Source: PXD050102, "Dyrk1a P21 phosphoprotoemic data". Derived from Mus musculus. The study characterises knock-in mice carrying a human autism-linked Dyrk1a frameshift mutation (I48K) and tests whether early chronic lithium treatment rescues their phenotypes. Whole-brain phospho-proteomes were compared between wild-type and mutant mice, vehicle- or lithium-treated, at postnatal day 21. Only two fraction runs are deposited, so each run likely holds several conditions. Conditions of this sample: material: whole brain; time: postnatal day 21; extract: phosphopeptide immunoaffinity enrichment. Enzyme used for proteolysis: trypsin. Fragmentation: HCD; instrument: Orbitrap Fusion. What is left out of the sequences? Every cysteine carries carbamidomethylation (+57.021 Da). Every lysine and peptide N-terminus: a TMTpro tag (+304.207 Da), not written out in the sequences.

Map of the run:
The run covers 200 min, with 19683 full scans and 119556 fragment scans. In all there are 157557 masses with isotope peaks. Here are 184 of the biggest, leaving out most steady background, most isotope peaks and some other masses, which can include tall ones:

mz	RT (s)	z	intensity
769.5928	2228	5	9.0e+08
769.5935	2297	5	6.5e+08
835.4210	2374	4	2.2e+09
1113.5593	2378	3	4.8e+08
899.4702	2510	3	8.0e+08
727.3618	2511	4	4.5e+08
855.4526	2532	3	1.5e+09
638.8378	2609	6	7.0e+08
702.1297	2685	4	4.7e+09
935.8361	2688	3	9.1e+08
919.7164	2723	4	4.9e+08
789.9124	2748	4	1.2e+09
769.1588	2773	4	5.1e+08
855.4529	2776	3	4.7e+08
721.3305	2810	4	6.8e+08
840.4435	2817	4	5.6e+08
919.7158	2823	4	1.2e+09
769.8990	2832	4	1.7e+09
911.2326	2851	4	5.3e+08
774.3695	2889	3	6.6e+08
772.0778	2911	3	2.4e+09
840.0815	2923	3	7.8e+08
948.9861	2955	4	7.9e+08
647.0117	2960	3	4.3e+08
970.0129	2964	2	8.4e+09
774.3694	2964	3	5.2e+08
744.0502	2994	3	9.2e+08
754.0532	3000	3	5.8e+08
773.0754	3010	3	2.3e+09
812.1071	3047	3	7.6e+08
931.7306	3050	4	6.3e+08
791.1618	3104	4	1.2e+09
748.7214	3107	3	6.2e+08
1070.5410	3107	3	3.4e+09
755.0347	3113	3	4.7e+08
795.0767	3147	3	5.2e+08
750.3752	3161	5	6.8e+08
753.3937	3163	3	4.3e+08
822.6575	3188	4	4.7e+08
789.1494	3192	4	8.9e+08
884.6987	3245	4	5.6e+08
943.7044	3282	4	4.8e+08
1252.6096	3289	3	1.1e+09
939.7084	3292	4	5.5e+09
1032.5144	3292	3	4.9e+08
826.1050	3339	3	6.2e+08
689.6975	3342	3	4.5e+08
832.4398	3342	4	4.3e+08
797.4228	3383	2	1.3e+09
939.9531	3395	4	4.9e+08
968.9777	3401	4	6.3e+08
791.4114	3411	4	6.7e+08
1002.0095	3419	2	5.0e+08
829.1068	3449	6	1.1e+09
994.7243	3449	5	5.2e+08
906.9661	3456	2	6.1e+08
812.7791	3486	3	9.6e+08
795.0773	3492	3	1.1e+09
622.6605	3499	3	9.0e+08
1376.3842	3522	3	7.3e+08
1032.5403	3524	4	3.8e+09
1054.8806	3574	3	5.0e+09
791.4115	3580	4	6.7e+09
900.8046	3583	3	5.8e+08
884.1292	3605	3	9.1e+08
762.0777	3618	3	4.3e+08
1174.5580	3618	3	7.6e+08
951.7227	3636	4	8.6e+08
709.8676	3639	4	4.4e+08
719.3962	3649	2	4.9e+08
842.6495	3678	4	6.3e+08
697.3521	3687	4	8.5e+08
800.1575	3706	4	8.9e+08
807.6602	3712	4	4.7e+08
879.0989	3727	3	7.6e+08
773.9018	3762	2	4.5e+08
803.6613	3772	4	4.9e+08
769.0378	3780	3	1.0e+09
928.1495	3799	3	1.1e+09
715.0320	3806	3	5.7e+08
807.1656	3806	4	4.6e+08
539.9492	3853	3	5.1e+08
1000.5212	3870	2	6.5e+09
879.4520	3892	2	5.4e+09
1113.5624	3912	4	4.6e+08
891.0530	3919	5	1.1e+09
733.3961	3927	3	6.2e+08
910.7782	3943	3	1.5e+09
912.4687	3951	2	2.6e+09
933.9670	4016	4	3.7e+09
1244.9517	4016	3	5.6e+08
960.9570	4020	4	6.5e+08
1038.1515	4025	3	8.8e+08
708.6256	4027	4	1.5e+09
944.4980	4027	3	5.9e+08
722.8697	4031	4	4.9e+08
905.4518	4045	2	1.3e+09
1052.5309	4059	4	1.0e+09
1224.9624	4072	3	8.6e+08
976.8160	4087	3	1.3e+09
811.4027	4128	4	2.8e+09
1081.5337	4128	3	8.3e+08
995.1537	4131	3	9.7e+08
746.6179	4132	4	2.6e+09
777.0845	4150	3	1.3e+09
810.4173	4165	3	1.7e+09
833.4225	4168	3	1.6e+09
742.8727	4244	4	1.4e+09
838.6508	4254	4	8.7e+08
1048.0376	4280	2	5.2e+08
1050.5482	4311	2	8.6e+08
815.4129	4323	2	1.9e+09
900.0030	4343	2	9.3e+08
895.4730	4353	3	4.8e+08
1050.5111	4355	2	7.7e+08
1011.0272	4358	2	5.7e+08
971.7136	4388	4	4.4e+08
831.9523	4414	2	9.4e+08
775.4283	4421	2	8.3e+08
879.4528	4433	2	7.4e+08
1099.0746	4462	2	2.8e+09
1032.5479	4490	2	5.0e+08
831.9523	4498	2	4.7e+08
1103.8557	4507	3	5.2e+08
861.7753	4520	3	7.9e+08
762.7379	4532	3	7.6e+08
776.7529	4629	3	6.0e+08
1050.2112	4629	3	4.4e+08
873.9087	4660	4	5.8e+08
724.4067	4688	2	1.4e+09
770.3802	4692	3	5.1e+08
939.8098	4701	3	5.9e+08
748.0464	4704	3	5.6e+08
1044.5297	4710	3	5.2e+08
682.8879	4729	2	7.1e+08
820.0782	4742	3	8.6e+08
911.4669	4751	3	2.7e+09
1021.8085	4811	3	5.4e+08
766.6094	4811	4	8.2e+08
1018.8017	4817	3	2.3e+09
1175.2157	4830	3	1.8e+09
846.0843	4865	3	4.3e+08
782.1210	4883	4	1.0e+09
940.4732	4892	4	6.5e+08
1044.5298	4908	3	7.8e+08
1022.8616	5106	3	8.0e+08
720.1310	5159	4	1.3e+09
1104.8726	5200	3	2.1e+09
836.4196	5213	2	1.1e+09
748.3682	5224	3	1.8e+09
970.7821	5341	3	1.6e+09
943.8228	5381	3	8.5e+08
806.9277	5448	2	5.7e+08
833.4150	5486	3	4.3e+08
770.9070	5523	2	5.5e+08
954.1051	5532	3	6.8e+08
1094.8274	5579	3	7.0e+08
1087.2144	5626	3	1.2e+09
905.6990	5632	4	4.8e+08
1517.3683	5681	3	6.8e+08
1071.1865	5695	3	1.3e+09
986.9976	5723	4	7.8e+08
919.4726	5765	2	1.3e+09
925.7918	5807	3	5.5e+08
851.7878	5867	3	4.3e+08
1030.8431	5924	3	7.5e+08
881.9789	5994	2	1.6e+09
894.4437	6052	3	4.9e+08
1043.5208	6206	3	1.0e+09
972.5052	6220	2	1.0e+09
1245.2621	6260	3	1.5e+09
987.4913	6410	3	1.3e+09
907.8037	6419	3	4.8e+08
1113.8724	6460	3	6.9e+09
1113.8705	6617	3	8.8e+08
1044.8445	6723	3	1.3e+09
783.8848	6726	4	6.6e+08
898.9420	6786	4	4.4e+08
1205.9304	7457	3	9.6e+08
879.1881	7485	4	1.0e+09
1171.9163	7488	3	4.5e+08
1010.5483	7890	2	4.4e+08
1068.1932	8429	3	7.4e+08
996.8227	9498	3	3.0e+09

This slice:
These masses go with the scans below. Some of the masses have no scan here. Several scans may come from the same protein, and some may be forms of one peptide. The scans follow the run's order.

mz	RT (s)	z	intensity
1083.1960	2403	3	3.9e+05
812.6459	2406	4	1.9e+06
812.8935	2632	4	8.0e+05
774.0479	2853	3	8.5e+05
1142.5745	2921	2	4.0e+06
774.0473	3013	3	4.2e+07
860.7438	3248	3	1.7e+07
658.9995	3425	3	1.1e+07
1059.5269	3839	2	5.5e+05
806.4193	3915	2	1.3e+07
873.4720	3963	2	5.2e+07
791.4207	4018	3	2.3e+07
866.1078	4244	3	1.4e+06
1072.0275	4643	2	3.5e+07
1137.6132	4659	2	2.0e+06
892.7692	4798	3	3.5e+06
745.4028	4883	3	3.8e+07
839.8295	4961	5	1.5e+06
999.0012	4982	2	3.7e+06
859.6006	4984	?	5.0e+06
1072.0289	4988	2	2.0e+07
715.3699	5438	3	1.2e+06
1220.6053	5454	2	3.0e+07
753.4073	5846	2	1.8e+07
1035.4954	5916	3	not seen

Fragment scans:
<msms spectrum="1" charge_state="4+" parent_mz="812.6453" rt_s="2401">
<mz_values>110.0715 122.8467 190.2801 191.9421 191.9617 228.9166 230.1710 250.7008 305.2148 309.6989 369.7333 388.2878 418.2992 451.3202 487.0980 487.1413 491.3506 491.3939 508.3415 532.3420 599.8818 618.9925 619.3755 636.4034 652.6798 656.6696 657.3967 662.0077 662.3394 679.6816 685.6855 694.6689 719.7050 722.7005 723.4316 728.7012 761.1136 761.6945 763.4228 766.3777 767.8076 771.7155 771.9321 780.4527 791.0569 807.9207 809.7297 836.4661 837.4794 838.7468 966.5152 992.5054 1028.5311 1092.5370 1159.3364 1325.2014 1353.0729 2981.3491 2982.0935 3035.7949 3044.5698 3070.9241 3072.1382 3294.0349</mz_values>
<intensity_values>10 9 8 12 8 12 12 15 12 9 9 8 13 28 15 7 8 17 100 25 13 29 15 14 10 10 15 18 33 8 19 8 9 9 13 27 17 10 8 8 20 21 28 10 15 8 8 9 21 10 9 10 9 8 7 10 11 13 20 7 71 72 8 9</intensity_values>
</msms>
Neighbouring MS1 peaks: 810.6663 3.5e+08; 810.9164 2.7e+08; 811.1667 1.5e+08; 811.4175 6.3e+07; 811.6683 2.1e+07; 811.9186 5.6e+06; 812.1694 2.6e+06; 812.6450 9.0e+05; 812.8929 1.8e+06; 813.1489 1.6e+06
Fragment annotation:
y1	451.3202
y2	508.3415
y3	636.4034
y4	723.4316
y5	780.4527
y6	837.4794
y7	966.5152
b1	418.2992
b2	532.3420
b5++	599.8818
b6++	657.3967
b8++	771.9321
b13+++	694.6689
y3-NH3	619.3755
y5-NH3	763.4228
b13-H3PO4++	992.5054
b15-H3PO4++	1092.5370
imm(H)	110.0715
tag ion	305.2148
Match: LNPHKDNDGAS(ph)DEAEEGGSQGK
Estimated probability: 0.99
From: Protein phosphatase 1B (Ppm1b, Q99NF7)

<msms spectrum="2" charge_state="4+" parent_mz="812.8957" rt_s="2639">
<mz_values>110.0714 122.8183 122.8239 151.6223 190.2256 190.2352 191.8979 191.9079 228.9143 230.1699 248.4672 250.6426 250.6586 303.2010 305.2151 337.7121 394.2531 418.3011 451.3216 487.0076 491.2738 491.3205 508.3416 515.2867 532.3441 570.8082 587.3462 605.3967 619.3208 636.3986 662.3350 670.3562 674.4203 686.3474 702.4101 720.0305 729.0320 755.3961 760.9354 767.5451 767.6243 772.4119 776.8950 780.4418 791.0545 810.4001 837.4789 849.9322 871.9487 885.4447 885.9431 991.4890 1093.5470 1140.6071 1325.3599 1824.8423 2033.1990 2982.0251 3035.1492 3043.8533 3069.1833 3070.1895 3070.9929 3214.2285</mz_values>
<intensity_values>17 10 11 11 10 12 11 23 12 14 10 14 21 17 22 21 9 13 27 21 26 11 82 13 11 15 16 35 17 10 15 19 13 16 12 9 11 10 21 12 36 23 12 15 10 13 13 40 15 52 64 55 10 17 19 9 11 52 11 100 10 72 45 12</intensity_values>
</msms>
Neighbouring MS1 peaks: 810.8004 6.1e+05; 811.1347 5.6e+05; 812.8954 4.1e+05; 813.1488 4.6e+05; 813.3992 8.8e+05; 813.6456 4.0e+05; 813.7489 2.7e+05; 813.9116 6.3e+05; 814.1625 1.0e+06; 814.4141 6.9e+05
Relative to scan 1, the neutral mass is about 1.00 Da heavier. The peaks in common include scan 1's b1, b2, y1, y2, y3 and y6.
Fragment annotation:
y1	451.3216
y2	508.3416
y3	636.3986
y6	837.4789
b1	418.3011
b2	532.3441
b8++	772.4119
b8+++	515.2867
y2-NH3	491.3205
imm(H)	110.0714
tag ion	305.2151
Match: LNPHKDN(deam)DGAS(ph)DEAEEGGSQGK
Estimated probability: 0.65
Next best: LNPHKDNDGAS(ph)DEAEEGGSQGK picked at isotope +1 (0.20)
The extra dalton could be deamidation or an isotope peak.
From: Protein phosphatase 1B (Ppm1b, Q99NF7)

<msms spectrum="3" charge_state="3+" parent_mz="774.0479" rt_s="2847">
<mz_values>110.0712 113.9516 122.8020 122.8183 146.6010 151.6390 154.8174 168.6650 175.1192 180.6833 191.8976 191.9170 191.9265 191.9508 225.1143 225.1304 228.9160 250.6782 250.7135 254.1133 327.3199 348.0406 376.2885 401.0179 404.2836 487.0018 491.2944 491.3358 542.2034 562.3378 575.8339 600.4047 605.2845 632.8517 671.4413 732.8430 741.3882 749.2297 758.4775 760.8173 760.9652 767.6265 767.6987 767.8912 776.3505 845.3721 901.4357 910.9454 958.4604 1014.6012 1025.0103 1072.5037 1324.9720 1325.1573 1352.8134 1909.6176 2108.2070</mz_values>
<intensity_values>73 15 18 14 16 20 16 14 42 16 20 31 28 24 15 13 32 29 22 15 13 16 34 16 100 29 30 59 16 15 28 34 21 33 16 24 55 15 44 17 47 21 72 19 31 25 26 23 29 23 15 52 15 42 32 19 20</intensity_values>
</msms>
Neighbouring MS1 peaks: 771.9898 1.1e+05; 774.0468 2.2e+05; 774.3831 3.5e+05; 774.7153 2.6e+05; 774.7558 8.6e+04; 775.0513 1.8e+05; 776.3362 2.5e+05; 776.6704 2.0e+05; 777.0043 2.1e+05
Fragment annotation:
y1	175.1192
y8	776.3505
b1	404.2836
b3	600.4047
b4	671.4413
b5	758.4775
b9++	575.8339
b10++	632.8517
y9-H3PO4	845.3721
y10-H3PO4	958.4604
y11-H3PO4	1072.5037
y12-H3PO4++	605.2845
y15-H3PO4++	732.8430
a1	376.2885
p-H3PO4+++	741.3882
imm(H)	110.0712
Match: VPVASPSAHNIS(ph)SSSGAPDR
Estimated probability: 0.70
Next best: VPVASPSAHNISSS(ph)SGAPDR (0.10); VPVASPSAHNISSSS(ph)GAPDR (0.10); VPVASPSAHNISS(ph)SSGAPDR (0.05)
The doubt is over which residue is modified.
From: Serine/threonine-protein kinase MARK2 (Mark2, Q05512)

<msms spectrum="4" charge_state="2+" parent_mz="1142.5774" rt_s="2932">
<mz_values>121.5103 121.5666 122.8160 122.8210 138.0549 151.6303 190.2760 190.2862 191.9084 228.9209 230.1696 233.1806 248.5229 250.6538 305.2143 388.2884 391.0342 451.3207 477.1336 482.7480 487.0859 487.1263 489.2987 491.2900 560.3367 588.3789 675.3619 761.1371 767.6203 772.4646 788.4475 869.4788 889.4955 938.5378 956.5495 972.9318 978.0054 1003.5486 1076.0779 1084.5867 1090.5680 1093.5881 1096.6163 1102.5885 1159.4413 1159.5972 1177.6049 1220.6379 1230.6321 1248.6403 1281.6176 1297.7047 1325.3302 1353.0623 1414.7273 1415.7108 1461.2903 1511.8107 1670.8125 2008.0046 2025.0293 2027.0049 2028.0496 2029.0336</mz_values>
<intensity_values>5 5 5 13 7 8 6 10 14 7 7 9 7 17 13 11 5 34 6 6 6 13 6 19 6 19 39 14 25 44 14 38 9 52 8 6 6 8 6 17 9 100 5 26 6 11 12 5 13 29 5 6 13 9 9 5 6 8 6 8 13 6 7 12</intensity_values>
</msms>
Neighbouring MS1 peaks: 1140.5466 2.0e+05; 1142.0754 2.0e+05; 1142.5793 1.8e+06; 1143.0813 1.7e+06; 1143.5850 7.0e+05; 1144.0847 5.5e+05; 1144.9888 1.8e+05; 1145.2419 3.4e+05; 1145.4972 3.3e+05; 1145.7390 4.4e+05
Fragment annotation:
y1	451.3207
y2	588.3789
y4	772.4646
y9	1281.6176
b2	489.2987
b3	560.3367
b4	675.3619
b5	788.4475
b6	889.4955
b8	1090.5680
b9	1177.6049
b10	1248.6403
y6-H3PO4	938.5378
y8-H3PO4	1096.6163
y12-H3PO4	1511.8107
b9-H2O	1159.5972
b10-H2O	1230.6321
a10	1220.6379
p-H3PO4++	1093.5881
tag ion	305.2143
Match: PSADLTNSSAPS(ph)PSHK
Estimated probability: 0.99
From: Serine/threonine-protein kinase MARK2 (Mark2, Q05512)

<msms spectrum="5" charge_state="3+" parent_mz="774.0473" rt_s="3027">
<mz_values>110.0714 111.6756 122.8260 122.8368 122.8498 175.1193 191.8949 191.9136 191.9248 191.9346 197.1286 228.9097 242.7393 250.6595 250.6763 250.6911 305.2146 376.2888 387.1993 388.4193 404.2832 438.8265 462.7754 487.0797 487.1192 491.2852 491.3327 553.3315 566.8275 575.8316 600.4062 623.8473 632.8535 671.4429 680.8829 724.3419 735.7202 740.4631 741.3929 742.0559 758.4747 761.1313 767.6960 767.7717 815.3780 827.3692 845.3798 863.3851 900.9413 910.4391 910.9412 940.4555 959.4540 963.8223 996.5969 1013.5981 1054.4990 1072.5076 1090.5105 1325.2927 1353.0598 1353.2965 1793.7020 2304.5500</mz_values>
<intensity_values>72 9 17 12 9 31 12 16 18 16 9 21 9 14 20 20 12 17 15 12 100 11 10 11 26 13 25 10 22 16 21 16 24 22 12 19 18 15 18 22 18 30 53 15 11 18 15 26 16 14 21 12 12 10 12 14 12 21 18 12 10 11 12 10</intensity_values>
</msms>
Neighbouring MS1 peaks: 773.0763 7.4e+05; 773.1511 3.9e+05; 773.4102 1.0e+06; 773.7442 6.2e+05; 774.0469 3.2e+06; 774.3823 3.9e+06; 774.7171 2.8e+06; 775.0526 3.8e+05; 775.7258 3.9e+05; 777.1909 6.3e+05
Fragment annotation:
y1	175.1193
y3	387.1993
b1	404.2832
b3	600.4062
b4	671.4429
b5	758.4747
b8	1013.5981
b9++	575.8316
b10++	632.8535
y9-H3PO4	845.3798
y11-H3PO4	1072.5076
b5-H2O	740.4631
b9-H2O++	566.8275
b10-H2O++	623.8473
b11-NH3++	680.8829
a1	376.2888
p-H3PO4+++	741.3929
imm(H)	110.0714
tag ion	305.2146
Match: VPVASPSAHNISSS(ph)SGAPDR
Estimated probability: 0.20
Next best: VPVASPSAHNISSSS(ph)GAPDR (0.20); VPVASPS(ph)AHNISSSSGAPDR (0.20); VPVASPSAHNISS(ph)SSGAPDR (0.20); other (0.20)
The doubt is over which residue is modified.
From: Serine/threonine-protein kinase MARK2 (Mark2, Q05512), if the peptide is right

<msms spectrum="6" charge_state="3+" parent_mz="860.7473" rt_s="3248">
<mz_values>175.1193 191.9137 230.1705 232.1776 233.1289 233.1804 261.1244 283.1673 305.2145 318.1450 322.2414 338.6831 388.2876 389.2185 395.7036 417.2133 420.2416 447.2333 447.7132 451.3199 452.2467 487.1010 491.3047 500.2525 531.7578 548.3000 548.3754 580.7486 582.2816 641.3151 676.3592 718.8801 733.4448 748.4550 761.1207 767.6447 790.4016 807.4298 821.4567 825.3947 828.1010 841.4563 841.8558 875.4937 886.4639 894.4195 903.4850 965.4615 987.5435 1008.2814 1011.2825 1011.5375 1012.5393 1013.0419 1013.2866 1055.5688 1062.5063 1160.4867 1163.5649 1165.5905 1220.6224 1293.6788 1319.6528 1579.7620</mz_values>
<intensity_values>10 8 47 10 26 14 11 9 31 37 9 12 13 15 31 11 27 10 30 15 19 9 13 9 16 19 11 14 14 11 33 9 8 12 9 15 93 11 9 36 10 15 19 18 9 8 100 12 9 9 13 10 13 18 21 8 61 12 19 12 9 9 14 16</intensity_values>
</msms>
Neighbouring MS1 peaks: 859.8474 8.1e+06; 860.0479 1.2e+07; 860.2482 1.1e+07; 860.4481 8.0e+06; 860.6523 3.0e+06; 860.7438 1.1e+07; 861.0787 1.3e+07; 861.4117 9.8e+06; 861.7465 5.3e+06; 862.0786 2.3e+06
Fragment annotation:
y1	175.1193
y4	447.2333
y6	641.3151
y8	825.3947
y11	1160.4867
y11++	580.7486
b1	420.2416
b2	548.3000
b3	676.3592
b4	790.4016
b5	903.4850
b8	1220.6224
y9-H3PO4	894.4195
y9-H3PO4++	447.7132
y10-H3PO4	965.4615
y11-H3PO4	1062.5063
y11-H3PO4++	531.7578
y12-H3PO4	1163.5649
y12-H3PO4++	582.2816
y14-H3PO4	1319.6528
y16-H3PO4	1579.7620
b5-NH3	886.4639
a5	875.4937
int(PY-CO)	233.1289
int(PY)	261.1244
int(PYG)	318.1450
int(PYGV)	417.2133
tag ion	305.2145
Match: DQQNLPYGVTPAS(ph)PSGHSQGR
Estimated probability: 0.99
From: Serine/threonine-protein kinase MARK2 (Mark2, Q05512)

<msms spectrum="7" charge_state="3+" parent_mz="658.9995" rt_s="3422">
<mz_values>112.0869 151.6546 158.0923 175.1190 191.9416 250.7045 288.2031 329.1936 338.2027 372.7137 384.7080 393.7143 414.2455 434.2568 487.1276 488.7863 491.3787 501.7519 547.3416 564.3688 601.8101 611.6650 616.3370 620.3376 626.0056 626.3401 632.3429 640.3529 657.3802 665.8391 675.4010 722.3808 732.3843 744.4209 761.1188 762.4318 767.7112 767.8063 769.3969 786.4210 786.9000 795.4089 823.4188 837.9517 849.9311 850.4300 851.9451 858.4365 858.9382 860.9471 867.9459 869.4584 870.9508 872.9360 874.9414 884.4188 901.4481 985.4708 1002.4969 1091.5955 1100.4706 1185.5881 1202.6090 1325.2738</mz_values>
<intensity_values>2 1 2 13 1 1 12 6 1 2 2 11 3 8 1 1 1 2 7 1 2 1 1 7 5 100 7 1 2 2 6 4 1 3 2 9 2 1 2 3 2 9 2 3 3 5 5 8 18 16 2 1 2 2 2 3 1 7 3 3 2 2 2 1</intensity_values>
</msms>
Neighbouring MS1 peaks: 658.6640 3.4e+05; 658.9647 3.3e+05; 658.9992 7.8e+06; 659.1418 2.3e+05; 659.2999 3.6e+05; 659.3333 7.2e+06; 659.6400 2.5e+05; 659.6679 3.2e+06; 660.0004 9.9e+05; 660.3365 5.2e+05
Fragment annotation:
y1	175.1190
y2	288.2031
y9	1100.4706
b1	434.2568
b2	547.3416
b3	675.4010
b4	762.4318
b7	1091.5955
b10++	732.3843
y1-NH3	158.0923
y4-H3PO4	414.2455
y6-H3PO4++	329.1936
y7-H3PO4	786.4210
y7-H3PO4++	393.7143
y8-H3PO4	901.4481
y9-H3PO4	1002.4969
y9-H3PO4++	501.7519
y11-H3PO4++	601.8101
y12-H3PO4++	665.8391
y13-H3PO4++	722.3808
b4-H2O	744.4209
b12-H3PO4++	795.4089
b13-H3PO4++	851.9451
p-H3PO4+++	626.3401
imm(R-NH3)	112.0869
Match: EIQSITDESRGS(ph)IR
Estimated probability: 0.90
Next best: EIQSITDES(ph)RGSIR (0.10)
The doubt is over which residue is modified.
From: Solute carrier family 12 member 5 (Slc12a5, Q91V14)

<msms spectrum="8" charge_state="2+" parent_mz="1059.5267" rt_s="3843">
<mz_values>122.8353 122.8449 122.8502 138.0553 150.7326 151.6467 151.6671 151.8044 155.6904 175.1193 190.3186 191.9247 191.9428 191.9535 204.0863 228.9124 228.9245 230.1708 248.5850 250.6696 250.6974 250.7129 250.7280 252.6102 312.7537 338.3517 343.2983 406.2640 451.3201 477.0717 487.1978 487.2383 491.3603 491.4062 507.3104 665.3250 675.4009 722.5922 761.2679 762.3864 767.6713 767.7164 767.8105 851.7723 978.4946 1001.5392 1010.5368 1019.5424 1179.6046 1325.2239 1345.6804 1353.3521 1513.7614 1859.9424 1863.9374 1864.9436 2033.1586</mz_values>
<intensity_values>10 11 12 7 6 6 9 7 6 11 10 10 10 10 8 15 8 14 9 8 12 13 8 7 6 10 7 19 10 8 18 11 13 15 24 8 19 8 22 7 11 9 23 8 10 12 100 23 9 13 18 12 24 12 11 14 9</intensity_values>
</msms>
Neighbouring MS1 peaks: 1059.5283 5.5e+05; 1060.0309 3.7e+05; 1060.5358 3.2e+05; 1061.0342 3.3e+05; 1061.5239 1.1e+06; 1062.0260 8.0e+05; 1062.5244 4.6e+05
Fragment annotation:
y1	175.1193
y6	665.3250
y11	1179.6046
b1	406.2640
b2	507.3104
b4	675.4009
y13-H3PO4	1345.6804
y15-H3PO4	1513.7614
p-H3PO4++	1010.5368
Match: TTPAPS(ph)TNSVLSTSTNR
Estimated probability: 0.80
Next best: other (0.20)
From: Serine/threonine-protein kinase MARK2 (Mark2, Q05512), if the peptide is right

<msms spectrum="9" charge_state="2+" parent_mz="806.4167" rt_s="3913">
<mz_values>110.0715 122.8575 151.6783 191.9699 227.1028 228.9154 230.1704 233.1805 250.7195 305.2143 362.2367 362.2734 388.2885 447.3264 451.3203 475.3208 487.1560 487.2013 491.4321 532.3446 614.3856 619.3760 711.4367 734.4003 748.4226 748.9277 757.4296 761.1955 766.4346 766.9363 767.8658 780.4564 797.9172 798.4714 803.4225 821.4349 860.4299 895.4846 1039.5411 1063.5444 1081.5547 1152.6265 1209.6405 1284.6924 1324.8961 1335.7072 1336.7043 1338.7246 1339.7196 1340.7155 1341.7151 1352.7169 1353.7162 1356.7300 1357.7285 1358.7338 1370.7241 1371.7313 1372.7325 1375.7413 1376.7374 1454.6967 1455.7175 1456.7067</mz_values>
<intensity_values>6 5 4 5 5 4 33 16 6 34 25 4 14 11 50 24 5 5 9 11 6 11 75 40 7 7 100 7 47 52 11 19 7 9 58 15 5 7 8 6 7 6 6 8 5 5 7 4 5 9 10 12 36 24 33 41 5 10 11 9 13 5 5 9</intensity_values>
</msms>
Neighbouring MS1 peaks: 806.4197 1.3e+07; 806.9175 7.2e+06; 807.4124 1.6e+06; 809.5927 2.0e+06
Fragment annotation:
y1	451.3203
y2	614.3856
y3	711.4367
b1	362.2367
b2	475.3208
b3	532.3446
b4	619.3760
b5	734.4003
y4-H3PO4	780.4564
y4-H2O	860.4299
y5-H3PO4	895.4846
y7-H3PO4	1039.5411
y8-H3PO4	1152.6265
b6-H3PO4	803.4225
b8-H3PO4	1063.5444
a2	447.3264
p-H3PO4++	757.4296
tag ion	305.2143
Match: GLGSDS(ph)PYK
Estimated probability: 0.99
From: Regulation of nuclear pre-mRNA domain-containing protein 2 (Rprd2, Q6NXI6)

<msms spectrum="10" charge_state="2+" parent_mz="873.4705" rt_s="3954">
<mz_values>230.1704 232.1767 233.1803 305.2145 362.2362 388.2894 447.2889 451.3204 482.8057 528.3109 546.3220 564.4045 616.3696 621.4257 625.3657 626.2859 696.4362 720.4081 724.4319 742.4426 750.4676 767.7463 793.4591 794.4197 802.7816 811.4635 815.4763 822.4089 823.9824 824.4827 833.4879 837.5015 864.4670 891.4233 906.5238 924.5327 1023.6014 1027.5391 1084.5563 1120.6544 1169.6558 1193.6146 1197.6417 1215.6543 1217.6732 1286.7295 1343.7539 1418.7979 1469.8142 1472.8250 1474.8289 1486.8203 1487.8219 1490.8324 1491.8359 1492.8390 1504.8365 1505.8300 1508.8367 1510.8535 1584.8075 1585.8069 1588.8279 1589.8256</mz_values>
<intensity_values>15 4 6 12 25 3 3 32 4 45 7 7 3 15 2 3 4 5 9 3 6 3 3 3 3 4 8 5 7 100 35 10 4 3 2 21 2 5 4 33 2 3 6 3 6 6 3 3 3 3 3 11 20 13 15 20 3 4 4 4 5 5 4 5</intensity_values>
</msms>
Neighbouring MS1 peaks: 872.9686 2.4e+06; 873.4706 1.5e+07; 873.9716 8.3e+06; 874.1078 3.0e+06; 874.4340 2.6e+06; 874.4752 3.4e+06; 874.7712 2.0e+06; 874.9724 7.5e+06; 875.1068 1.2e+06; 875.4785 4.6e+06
Fragment annotation:
y1	451.3204
y2	564.4045
y3	621.4257
y4	750.4676
y5	837.5015
y6	924.5327
y7	1023.6014
y8	1120.6544
b1	362.2362
b3	626.2859
b5	822.4089
y6-H2O	906.5238
y10-H3PO4	1286.7295
b3-H3PO4	528.3109
b4-H3PO4	625.3657
b5-H3PO4	724.4319
b6-H3PO4	811.4635
b6-H2O	891.4233
b8-H3PO4	1027.5391
b9-H3PO4	1084.5563
b10-H3PO4	1197.6417
a5	794.4197
p-H3PO4++	824.4827
p-H2O++	864.4670
tag ion	305.2145
Match: GPS(ph)PVSSEGIK
Estimated probability: 0.99
From: Solute carrier family 12 member 5 (Slc12a5, Q91V14)

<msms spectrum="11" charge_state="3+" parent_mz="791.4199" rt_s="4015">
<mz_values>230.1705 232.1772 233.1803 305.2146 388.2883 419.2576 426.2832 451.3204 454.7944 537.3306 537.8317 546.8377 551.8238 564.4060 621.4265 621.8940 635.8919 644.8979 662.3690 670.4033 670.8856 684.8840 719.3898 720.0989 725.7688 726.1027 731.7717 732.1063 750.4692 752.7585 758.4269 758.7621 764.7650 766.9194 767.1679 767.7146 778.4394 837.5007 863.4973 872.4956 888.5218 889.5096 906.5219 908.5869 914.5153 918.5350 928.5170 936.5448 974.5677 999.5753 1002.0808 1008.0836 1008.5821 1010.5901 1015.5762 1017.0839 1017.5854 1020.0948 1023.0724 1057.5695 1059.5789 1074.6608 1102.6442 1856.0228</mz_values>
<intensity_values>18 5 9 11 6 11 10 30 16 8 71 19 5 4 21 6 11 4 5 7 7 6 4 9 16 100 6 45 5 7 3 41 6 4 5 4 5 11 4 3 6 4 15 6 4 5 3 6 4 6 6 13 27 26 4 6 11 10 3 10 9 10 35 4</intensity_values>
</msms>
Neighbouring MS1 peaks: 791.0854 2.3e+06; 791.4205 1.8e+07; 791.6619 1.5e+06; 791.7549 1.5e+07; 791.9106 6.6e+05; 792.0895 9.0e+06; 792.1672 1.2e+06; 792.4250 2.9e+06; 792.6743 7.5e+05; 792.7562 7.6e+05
Against scan 10, the neutral mass is about 626.31 Da heavier. Shared peaks include scan 10's y1, y2, y3, y4 and y5.
Fragment annotation:
y1	451.3204
y2	564.4060
y3	621.4265
y4	750.4692
y5	837.5007
b1	419.2576
b2++	426.2832
b3	908.5869
b3++	454.7944
b7++	684.8840
y6-H3PO4	906.5219
y8-H3PO4	1102.6442
y8-H3PO4++	551.8238
y12-H3PO4	1856.0228
y12-H3PO4++	928.5170
b5-H3PO4	1074.6608
b5-H3PO4++	537.8317
b7-H3PO4++	635.8919
b8-H3PO4++	719.3898
p-H3PO4+++	758.7621
tag ion	305.2146
Match: NKGPS(ph)PVS(ph)SEGIK
Estimated probability: 0.98
From: Solute carrier family 12 member 5 (Slc12a5, Q91V14)

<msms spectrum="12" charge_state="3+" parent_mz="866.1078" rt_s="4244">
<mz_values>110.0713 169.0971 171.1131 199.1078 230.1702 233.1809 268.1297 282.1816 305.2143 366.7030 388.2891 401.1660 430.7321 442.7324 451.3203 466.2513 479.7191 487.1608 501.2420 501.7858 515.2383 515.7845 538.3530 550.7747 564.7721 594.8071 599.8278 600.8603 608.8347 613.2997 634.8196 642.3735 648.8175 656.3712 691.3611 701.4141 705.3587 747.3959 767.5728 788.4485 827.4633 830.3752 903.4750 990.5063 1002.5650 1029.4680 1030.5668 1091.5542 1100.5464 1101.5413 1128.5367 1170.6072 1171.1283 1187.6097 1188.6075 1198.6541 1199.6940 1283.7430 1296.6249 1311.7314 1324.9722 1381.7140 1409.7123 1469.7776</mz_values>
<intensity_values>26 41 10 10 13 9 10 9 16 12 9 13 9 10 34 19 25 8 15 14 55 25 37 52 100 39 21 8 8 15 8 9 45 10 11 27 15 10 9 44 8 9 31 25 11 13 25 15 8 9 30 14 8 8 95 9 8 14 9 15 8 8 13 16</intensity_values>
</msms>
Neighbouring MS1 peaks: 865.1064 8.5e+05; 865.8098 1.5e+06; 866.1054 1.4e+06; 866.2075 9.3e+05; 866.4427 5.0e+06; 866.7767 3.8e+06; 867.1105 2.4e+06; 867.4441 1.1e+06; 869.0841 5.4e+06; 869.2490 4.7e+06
Fragment annotation:
y1	451.3203
y2	538.3530
y3	701.4141
y4	788.4485
b4	830.3752
b5++	479.7191
b6	1029.4680
b6++	515.2383
b7	1128.5367
b7++	564.7721
b8++	613.2997
b9	1296.6249
b9++	648.8175
b10	1409.7123
b10++	705.3587
y8-NH3	1170.6072
b4-H3PO4++	366.7030
b5-H3PO4++	430.7321
b6-H3PO4++	466.2513
b7-H3PO4	1030.5668
b7-H3PO4++	515.7845
b9-H3PO4	1198.6541
b9-H3PO4++	599.8278
b10-H3PO4	1311.7314
b10-H3PO4++	656.3712
a7	1100.5464
a10	1381.7140
int(PA)	169.0971
int(AV)	171.1131
int(PT)	199.1078
int(PAI)	282.1816
tag ion	305.2143
a7 isotope	1101.5413
Match: RSS(ph)DQAVPAIPTSNSYSK
Estimated probability: 0.45
Next best: RS(ph)SDQAVPAIPTSNSYSK (0.40)
The doubt is over which residue is modified.
From: Serine/threonine-protein kinase MARK2 (Mark2, Q05512)

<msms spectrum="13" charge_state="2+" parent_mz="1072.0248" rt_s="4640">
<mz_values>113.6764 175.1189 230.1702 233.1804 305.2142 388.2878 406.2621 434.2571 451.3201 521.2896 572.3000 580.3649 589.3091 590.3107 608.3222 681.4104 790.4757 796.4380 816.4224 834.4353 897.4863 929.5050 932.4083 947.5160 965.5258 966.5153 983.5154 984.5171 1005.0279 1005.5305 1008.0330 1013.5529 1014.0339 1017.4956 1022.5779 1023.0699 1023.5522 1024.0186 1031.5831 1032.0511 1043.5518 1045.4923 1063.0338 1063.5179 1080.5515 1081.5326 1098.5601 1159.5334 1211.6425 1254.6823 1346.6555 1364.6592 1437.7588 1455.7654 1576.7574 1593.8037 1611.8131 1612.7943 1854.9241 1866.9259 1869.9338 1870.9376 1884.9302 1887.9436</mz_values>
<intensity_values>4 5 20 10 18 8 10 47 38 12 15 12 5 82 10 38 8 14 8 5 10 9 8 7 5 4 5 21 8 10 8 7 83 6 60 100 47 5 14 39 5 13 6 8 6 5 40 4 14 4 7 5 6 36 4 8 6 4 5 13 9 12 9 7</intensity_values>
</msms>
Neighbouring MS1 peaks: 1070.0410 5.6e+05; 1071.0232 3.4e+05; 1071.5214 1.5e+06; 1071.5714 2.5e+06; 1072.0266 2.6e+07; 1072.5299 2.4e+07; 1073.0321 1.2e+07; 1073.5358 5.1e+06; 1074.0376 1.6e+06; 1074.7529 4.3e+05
Fragment annotation:
y1	451.3201
y2	580.3649
y3	681.4104
y4	796.4380
y5	897.4863
y6	984.5171
y7	1098.5601
y8	1211.6425
y10	1455.7654
b1	434.2571
b2	521.2896
b5	932.4083
b6	1045.4923
b7	1159.5334
y6-H2O	966.5153
y7-H2O	1080.5515
y7-NH3	1081.5326
y10-H2O	1437.7588
y12-H3PO4	1611.8131
b3-H3PO4	590.3107
b5-H3PO4	834.4353
b6-H3PO4	947.5160
b10-H3PO4	1364.6592
a1	406.2621
a6	1017.4956
p-NH3++	1063.5179
tag ion	305.2142
Match: ESS(ph)PFINSTDTEK
Estimated probability: 0.99
From: Solute carrier family 12 member 5 (Slc12a5, Q91V14)

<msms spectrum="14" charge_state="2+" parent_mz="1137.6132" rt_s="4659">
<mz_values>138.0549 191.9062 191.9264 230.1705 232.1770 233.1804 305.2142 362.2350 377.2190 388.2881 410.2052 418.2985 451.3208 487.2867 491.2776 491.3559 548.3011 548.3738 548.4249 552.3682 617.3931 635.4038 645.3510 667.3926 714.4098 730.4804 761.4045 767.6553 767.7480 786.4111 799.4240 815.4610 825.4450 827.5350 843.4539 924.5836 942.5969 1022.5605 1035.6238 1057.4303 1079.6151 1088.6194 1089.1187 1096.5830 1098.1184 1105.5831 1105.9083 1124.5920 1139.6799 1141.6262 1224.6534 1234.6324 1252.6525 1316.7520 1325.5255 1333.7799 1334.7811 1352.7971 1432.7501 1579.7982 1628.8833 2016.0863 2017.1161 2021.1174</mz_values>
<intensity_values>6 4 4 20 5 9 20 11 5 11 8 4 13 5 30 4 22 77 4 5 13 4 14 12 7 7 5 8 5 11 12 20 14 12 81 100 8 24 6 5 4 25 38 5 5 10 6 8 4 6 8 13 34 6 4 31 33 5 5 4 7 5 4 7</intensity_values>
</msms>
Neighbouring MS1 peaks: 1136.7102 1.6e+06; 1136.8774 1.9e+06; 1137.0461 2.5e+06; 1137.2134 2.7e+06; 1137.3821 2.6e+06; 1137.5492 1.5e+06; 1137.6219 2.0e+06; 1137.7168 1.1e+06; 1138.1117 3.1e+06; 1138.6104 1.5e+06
Fragment annotation:
y1	451.3208
y2	548.3738
y6	1022.5605
b1	362.2350
b2	491.2776
b3	548.3011
b4	645.3510
b6	843.4539
b9	1124.5920
b10	1252.6525
y3-H3PO4	617.3931
y4-H3PO4	730.4804
y5-H3PO4	827.5350
y6-H3PO4	924.5836
y8-H3PO4	1139.6799
y10-H3PO4	1333.7799
y10-H3PO4++	667.3926
b6-H2O	825.4450
b10-H2O	1234.6324
a6	815.4610
a10	1224.6534
p-H3PO4++	1088.6194
int(PPSQ)	410.2052
tag ion	305.2142
p-H3PO4++ isotope	1089.1187
y10-H3PO4 isotope	1334.7811
Match: GEGPPTPPSQPPLS(ph)PK
Estimated probability: 0.99
From: Phosphatidylinositol 3,4,5-trisphosphate 5-phosphatase 1 (Inpp5d, Q9ES52)

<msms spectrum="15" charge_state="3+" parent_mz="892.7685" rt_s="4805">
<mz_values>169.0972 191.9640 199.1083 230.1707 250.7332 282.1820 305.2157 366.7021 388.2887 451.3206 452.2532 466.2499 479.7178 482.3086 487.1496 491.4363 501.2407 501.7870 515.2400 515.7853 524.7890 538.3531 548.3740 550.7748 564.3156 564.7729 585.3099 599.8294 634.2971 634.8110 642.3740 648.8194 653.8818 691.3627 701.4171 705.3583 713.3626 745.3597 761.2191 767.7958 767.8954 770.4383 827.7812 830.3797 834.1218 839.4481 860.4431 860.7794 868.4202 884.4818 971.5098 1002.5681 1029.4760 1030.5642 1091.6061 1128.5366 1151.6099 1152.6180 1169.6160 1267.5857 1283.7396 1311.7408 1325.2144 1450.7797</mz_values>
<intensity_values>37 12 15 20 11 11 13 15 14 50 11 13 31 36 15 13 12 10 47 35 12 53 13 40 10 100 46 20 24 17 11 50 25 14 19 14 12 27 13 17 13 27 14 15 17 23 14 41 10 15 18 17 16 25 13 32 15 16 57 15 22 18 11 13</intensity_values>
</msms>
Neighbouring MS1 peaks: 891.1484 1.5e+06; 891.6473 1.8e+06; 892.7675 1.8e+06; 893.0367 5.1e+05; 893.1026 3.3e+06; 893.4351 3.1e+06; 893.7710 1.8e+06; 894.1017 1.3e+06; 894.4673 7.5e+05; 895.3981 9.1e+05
Fragment annotation:
y1	451.3206
y2	538.3531
y3	701.4171
y4	868.4202
y8	1267.5857
y8++	634.2971
b4	830.3797
b5++	479.7178
b6	1029.4760
b6++	515.2400
b7	1128.5366
b7++	564.7729
b9++	648.8194
b10++	705.3583
y4-H3PO4	770.4383
y5-H3PO4	884.4818
y6-H3PO4	971.5098
y8-H3PO4	1169.6160
y8-H3PO4++	585.3099
y11-H3PO4	1450.7797
b4-H3PO4++	366.7021
b5-H3PO4	860.4431
b6-H3PO4++	466.2499
b7-H3PO4	1030.5642
b7-H3PO4++	515.7853
b8-H3PO4++	564.3156
b9-H3PO4++	599.8294
b10-H3PO4	1311.7408
int(PA)	169.0972
int(PT)	199.1083
int(PAI)	282.1820
tag ion	305.2157
Match: RS(ph)SDQAVPAIPTSNS(ph)YSK
Estimated probability: 0.55
Next best: RSS(ph)DQAVPAIPTSNS(ph)YSK (0.40)
The doubt is over which residue is modified.
From: Serine/threonine-protein kinase MARK2 (Mark2, Q05512)

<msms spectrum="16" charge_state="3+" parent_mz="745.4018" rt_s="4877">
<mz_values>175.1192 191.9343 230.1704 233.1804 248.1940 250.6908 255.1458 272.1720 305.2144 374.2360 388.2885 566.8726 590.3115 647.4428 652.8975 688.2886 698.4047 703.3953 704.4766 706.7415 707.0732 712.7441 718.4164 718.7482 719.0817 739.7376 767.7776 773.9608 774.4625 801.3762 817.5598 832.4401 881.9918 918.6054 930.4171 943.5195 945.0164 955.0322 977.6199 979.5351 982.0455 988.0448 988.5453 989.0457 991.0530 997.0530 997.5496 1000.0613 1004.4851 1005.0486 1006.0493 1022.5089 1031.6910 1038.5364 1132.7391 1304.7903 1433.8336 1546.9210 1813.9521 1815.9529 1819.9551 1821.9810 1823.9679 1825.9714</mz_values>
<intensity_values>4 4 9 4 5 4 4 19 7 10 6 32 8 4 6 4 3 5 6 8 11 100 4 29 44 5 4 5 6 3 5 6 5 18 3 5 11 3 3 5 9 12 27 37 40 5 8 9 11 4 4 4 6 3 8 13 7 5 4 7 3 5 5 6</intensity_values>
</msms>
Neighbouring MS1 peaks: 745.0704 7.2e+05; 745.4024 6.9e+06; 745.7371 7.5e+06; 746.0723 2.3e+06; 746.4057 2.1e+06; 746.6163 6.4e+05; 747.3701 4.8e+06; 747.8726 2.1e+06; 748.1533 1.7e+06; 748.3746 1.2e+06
Fragment annotation:
y1	175.1192
y2	272.1720
y3	704.4766
y4	817.5598
y5	918.6054
y6	1031.6910
y7	1132.7391
y7++	566.8726
y9	1304.7903
y9++	652.8975
y10	1433.8336
y11	1546.9210
y11++	773.9608
y13++	881.9918
b3	688.2886
b4	801.3762
b5	930.4171
y2-NH3	255.1458
b3-H3PO4	590.3115
b4-H3PO4	703.3953
b5-H3PO4	832.4401
b7-H3PO4	1004.4851
p-H3PO4+++	712.7441
int(TLK)	647.4428
tag ion	305.2144
y11++ isotope	774.4625
Match: S(ph)SELEGDTITLKPR
Estimated probability: 0.90
Next best: SS(ph)ELEGDTITLKPR (0.10)
The doubt is over which residue is modified.
From: Serine/threonine-protein kinase MARK2 (Mark2, Q05512)

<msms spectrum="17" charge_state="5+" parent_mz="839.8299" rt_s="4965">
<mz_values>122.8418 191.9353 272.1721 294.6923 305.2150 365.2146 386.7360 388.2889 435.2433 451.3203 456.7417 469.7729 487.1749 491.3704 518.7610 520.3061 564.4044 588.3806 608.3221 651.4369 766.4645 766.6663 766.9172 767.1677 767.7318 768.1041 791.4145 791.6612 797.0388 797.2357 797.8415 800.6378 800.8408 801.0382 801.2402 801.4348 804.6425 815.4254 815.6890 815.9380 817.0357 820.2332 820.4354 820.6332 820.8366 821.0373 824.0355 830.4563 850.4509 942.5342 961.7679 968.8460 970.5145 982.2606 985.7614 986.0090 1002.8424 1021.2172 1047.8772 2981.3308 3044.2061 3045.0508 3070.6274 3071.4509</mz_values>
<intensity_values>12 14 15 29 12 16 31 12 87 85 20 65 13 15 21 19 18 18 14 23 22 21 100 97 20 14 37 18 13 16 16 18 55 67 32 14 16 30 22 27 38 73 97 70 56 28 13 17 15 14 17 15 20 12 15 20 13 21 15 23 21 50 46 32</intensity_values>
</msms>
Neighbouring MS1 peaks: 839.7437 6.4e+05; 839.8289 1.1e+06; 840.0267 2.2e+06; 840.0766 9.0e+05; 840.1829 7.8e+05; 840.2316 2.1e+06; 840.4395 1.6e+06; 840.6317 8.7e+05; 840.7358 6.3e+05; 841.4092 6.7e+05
Fragment annotation:
y1	451.3203
y2	588.3806
y2++	294.6923
y4++	386.7360
y6++	518.7610
b3	608.3221
b5	850.4509
y6-H3PO4++	469.7729
p-H3PO4^5	820.2332
tag ion	305.2150
p-H3PO4^5 isotope	820.4354
p-H3PO4^5 2nd isotope	820.6332
p-H3PO4^5 3rd isotope	820.8366
Match: SSELEGDT(ph)ITLKPRPSADLTNSSAPS(ph)PSHK
Estimated probability: 0.30
Next best: SSELEGDTITLKPRPS(ph)ADLTNSSAPS(ph)PSHK (0.05); SSELEGDTITLKPRPSADLTNS(ph)SAPS(ph)PSHK (0.05); other (0.60)
The doubt is over which residue is modified.
From: Serine/threonine-protein kinase MARK2 (Mark2, Q05512), if the peptide is right

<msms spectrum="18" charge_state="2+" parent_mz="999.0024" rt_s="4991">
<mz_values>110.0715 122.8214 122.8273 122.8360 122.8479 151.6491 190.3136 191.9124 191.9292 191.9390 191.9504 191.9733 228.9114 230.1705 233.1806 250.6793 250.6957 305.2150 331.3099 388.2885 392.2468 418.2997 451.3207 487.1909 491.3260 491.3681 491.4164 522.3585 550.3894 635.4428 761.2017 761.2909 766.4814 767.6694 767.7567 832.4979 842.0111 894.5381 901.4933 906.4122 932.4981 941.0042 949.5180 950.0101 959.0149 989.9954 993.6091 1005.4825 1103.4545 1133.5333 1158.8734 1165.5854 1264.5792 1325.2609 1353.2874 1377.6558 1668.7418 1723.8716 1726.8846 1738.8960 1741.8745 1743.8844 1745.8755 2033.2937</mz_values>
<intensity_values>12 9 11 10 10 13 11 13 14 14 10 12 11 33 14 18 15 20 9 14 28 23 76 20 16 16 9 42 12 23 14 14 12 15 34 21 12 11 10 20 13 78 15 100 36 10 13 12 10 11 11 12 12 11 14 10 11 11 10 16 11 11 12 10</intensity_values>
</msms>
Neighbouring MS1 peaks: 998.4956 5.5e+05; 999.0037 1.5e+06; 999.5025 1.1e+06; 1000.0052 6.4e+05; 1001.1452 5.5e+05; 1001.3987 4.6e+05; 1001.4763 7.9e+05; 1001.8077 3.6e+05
Fragment annotation:
y1	451.3207
y2	522.3585
y3	635.4428
y4	766.4814
y5	894.5381
y6	993.6091
b1	392.2468
b7	1103.4545
b6-H3PO4	906.4122
b7-H3PO4	1005.4825
b8-H3PO4	1133.5333
b9-H3PO4	1264.5792
b10-H3PO4	1377.6558
p-H3PO4++	950.0101
p-H2O++	989.9954
tag ion	305.2150
Match: SSS(ph)ENDVQMLAK
Estimated probability: 0.55
Next best: SS(ph)SENDVQMLAK (0.40)
The doubt is over which residue is modified.
From: FH2 domain-containing protein 1 (Fhdc1, Q3ULZ2)

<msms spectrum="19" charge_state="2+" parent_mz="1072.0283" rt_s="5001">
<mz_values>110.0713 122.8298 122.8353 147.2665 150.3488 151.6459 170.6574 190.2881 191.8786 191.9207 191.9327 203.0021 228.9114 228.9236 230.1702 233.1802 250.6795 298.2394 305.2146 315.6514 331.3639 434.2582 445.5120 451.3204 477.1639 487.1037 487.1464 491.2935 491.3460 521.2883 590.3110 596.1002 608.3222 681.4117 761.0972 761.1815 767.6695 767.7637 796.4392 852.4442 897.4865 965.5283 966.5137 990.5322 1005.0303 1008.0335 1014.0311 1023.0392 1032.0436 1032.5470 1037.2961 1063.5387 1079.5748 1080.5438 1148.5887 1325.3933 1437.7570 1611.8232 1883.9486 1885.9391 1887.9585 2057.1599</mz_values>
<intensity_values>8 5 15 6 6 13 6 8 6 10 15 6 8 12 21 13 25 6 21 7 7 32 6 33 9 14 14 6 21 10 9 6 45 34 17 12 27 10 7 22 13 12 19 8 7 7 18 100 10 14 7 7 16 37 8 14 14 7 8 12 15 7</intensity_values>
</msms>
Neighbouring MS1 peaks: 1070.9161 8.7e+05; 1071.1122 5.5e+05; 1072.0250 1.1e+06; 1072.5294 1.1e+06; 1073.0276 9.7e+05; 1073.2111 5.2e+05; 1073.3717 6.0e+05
The same precursor as scan 13, but 6 min later. A modification may sit on another residue here, which would move the fragments between the two sites. The peaks in common include that scan's b1, b2, y1, y3, y4 and y5.
Fragment annotation:
y1	451.3204
y3	681.4117
y4	796.4392
y5	897.4865
b1	434.2582
b2	521.2883
b3	608.3222
b5	852.4442
b6	965.5283
b7	1079.5748
y6-H3PO4	966.5137
y7-H3PO4	1080.5438
y10-H3PO4	1437.7570
y12-H3PO4	1611.8232
b3-H2O	590.3110
b8-H3PO4	1148.5887
p-H3PO4++	1023.0392
tag ion	305.2146
Match: ESSPFINS(ph)TDTEK
Estimated probability: 0.98
From: Solute carrier family 12 member 5 (Slc12a5, Q91V14)

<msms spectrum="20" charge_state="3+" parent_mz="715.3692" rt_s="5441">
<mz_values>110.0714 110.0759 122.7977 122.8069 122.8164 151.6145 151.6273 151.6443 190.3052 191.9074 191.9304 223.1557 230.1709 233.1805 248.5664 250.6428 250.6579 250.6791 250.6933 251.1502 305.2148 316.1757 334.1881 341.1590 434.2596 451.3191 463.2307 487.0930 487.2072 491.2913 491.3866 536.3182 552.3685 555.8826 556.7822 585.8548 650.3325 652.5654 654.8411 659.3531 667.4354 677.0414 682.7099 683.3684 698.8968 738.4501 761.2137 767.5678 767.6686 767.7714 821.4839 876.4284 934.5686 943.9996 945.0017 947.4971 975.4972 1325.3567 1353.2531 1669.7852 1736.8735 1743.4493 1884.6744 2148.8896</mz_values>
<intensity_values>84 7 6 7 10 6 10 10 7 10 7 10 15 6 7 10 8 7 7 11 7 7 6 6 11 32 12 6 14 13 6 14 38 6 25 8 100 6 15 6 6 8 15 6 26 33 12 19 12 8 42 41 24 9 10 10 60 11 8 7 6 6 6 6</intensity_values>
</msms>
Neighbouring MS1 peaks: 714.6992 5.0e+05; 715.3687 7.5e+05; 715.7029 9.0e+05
Fragment annotation:
y1	451.3191
y2	552.3685
y3	738.4501
b1	434.2596
b3	650.3325
b5	876.4284
b6	975.4972
b7++	556.7822
y4-H3PO4	821.4839
y5-H3PO4	934.5686
y6-H3PO4++	536.3182
y7-H3PO4++	585.8548
y9-H3PO4++	698.8968
b9-H3PO4++	654.8411
a6	947.4971
p-H3PO4+++	682.7099
int(HL-CO)	223.1557
int(HL)	251.1502
int(PEVH)	463.2307
imm(H)	110.0714
tag ion	305.2148
Match: ETDPEVHLT(ph)WTK
Estimated probability: 0.99
From: Solute carrier family 12 member 5 (Slc12a5, Q91V14)

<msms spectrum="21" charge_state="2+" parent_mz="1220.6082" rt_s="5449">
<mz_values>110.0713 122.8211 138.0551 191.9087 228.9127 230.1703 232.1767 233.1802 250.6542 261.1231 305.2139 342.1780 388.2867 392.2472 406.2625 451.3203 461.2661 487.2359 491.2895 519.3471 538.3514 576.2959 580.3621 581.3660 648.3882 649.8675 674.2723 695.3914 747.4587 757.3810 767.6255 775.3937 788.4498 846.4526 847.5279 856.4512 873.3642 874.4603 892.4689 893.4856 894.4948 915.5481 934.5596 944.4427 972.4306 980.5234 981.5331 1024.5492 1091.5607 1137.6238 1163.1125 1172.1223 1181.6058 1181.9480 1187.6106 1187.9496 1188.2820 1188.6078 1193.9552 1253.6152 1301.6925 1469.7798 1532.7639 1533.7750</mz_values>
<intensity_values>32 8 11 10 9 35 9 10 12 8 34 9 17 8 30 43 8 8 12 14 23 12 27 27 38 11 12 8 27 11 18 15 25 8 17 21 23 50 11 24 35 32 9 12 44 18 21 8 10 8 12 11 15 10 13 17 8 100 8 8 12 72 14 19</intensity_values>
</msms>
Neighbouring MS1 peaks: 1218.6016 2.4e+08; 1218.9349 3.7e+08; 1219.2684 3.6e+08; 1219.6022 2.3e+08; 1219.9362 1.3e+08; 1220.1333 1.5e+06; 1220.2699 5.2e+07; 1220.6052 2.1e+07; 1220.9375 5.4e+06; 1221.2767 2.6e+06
Fragment annotation:
y1	451.3203
y2	538.3514
y4	788.4498
y8	1187.6106
b1	392.2472
b3	674.2723
b5	873.3642
b6	972.4306
b9	1253.6152
b2-H3PO4	461.2661
b3-H3PO4	576.2959
b5-H3PO4	775.3937
b6-H3PO4	874.4603
a6	944.4427
tag ion	305.2139
Match: SS(ph)DQAVPAIPTSNSYSK
Estimated probability: 0.85
Next best: other (0.15)
From: Serine/threonine-protein kinase MARK2 (Mark2, Q05512)

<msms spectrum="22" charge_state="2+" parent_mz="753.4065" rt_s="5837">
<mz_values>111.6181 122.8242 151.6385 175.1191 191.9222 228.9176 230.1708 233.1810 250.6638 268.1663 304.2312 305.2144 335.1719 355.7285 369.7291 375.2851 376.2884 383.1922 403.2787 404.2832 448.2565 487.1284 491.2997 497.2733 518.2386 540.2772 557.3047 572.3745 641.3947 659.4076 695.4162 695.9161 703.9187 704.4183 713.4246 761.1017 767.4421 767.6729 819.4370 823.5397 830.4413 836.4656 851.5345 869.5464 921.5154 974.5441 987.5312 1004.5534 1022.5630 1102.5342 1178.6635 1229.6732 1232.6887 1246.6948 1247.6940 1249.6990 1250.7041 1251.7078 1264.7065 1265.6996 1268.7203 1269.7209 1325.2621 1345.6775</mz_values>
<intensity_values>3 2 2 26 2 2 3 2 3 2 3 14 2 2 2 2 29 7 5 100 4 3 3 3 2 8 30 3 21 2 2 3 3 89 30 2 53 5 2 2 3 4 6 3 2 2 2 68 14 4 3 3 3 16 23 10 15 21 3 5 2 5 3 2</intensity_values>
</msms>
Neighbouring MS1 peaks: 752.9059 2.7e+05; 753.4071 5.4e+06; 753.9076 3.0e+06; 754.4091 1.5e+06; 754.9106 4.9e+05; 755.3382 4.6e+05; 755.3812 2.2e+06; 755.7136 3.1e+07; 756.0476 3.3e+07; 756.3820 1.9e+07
Fragment annotation:
y1	175.1191
y5	557.3047
y7	767.4421
y10	1102.5342
b1	404.2832
b3	572.3745
y5-NH3	540.2772
y8-H3PO4	836.4656
y10-H3PO4	1004.5534
b4-H3PO4	641.3947
b6-H3PO4	851.5345
a1	376.2884
p-H3PO4++	704.4183
int(LPG)	268.1663
int(PGLD)	383.1922
tag ion	305.2144
Match: VPAS(ph)PLPGLDR
Estimated probability: 0.99
From: Serine/threonine-protein kinase MARK2 (Mark2, Q05512)

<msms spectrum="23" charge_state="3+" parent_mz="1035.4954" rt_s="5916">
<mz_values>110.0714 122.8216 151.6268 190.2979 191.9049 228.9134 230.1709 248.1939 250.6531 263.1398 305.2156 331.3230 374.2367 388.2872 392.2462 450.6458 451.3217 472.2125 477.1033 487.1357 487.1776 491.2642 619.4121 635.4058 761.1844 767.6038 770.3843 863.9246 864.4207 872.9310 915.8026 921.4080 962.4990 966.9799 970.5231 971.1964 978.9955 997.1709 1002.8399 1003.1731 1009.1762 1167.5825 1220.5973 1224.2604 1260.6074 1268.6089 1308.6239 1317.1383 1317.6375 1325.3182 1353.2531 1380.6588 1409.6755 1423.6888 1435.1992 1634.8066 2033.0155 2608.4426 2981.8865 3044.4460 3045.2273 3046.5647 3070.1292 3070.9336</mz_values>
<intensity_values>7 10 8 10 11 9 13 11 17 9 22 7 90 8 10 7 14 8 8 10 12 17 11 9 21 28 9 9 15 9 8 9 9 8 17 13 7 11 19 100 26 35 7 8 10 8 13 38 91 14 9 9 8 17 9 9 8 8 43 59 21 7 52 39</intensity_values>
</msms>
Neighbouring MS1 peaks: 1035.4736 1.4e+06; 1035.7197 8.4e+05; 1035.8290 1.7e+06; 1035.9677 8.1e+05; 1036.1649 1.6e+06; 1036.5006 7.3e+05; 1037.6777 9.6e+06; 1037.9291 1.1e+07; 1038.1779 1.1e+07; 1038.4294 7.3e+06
Fragment annotation:
y2	263.1398
y6	770.3843
y10	1167.5825
y14	1634.8066
y22++	1268.6089
y23++	1317.1383
b1	472.2125
y23-NH3++	1308.6239
b13-H3PO4++	863.9246
p-H3PO4+++	1002.8399
tag ion	305.2156
b13-H3PO4++ isotope	864.4207
y23++ isotope	1317.6375
Match: S(ph)PPPGRDESYPQELPNSVSTYRPF
Estimated probability: 0.90
From: Regulation of nuclear pre-mRNA domain-containing protein 2 (Rprd2, Q6NXI6)

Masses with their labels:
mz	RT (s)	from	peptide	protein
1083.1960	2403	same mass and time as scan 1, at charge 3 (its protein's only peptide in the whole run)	LNPHKDNDGAS(ph)DEAEEGGSQGK	Ppm1b (rests on one peptide)
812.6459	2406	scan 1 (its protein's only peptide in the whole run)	LNPHKDNDGAS(ph)DEAEEGGSQGK	Ppm1b (rests on one peptide)
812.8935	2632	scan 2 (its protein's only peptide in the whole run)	LNPHKDN(deam)DGAS(ph)DEAEEGGSQGK (uncertain)	Ppm1b (rests on one peptide)
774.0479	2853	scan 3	VPVASPSAHNIS(ph)SSSGAPDR (site uncertain)	Mark2
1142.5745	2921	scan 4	PSADLTNSSAPS(ph)PSHK	Mark2
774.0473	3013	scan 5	VPVASPSAHNISSS(ph)SGAPDR (only a guess)	Mark2, if the peptide is right
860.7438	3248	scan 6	DQQNLPYGVTPAS(ph)PSGHSQGR	Mark2
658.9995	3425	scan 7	EIQSITDESRGS(ph)IR (site uncertain)	Slc12a5
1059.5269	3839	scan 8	TTPAPS(ph)TNSVLSTSTNR (uncertain)	Mark2, if the peptide is right
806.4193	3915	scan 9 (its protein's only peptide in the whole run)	GLGSDS(ph)PYK	Rprd2 (rests on one peptide)
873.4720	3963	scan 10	GPS(ph)PVSSEGIK	Slc12a5
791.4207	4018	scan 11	NKGPS(ph)PVS(ph)SEGIK	Slc12a5
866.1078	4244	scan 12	RSS(ph)DQAVPAIPTSNSYSK (site uncertain)	Mark2
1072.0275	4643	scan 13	ESS(ph)PFINSTDTEK	Slc12a5
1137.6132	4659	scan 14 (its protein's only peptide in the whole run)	GEGPPTPPSQPPLS(ph)PK	Inpp5d (rests on one peptide)
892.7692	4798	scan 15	RS(ph)SDQAVPAIPTSNS(ph)YSK (site uncertain)	Mark2
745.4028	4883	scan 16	S(ph)SELEGDTITLKPR (site uncertain)	Mark2
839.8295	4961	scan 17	SSELEGDT(ph)ITLKPRPSADLTNSSAPS(ph)PSHK (only a guess)	Mark2, if the peptide is right
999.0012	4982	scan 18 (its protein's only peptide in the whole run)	SSS(ph)ENDVQMLAK (site uncertain)	Fhdc1 (rests on one peptide)
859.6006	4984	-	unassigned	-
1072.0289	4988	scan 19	ESSPFINS(ph)TDTEK	Slc12a5
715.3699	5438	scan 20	ETDPEVHLT(ph)WTK	Slc12a5
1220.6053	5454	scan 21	SS(ph)DQAVPAIPTSNSYSK	Mark2
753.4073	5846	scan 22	VPAS(ph)PLPGLDR	Mark2
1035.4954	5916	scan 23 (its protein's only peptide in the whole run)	S(ph)PPPGRDESYPQELPNSVSTYRPF	Rprd2 (rests on one peptide)

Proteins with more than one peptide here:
- Scans 3, 4, 6, 12, 15, 16, 21 and 22: 7 peptides of Serine/threonine-protein kinase MARK2 (Mark2, Q05512). These scans cover residues 365-394, 407-424, 450-460, 562-581 and 604-624 of its 776 residues. Scans 5, 8 and 17 may belong here too.
- Scans 7, 10, 11, 13, 19 and 20: 5 peptides of Solute carrier family 12 member 5 (Slc12a5, Q91V14). These scans cover residues 47-59, 952-965, 1021-1032 and 1040-1052 of its 1138 residues.
- Scans 9 and 23: 2 peptides of Regulation of nuclear pre-mRNA domain-containing protein 2 (Rprd2, Q6NXI6). These scans cover residues 788-820 of its 1469 residues.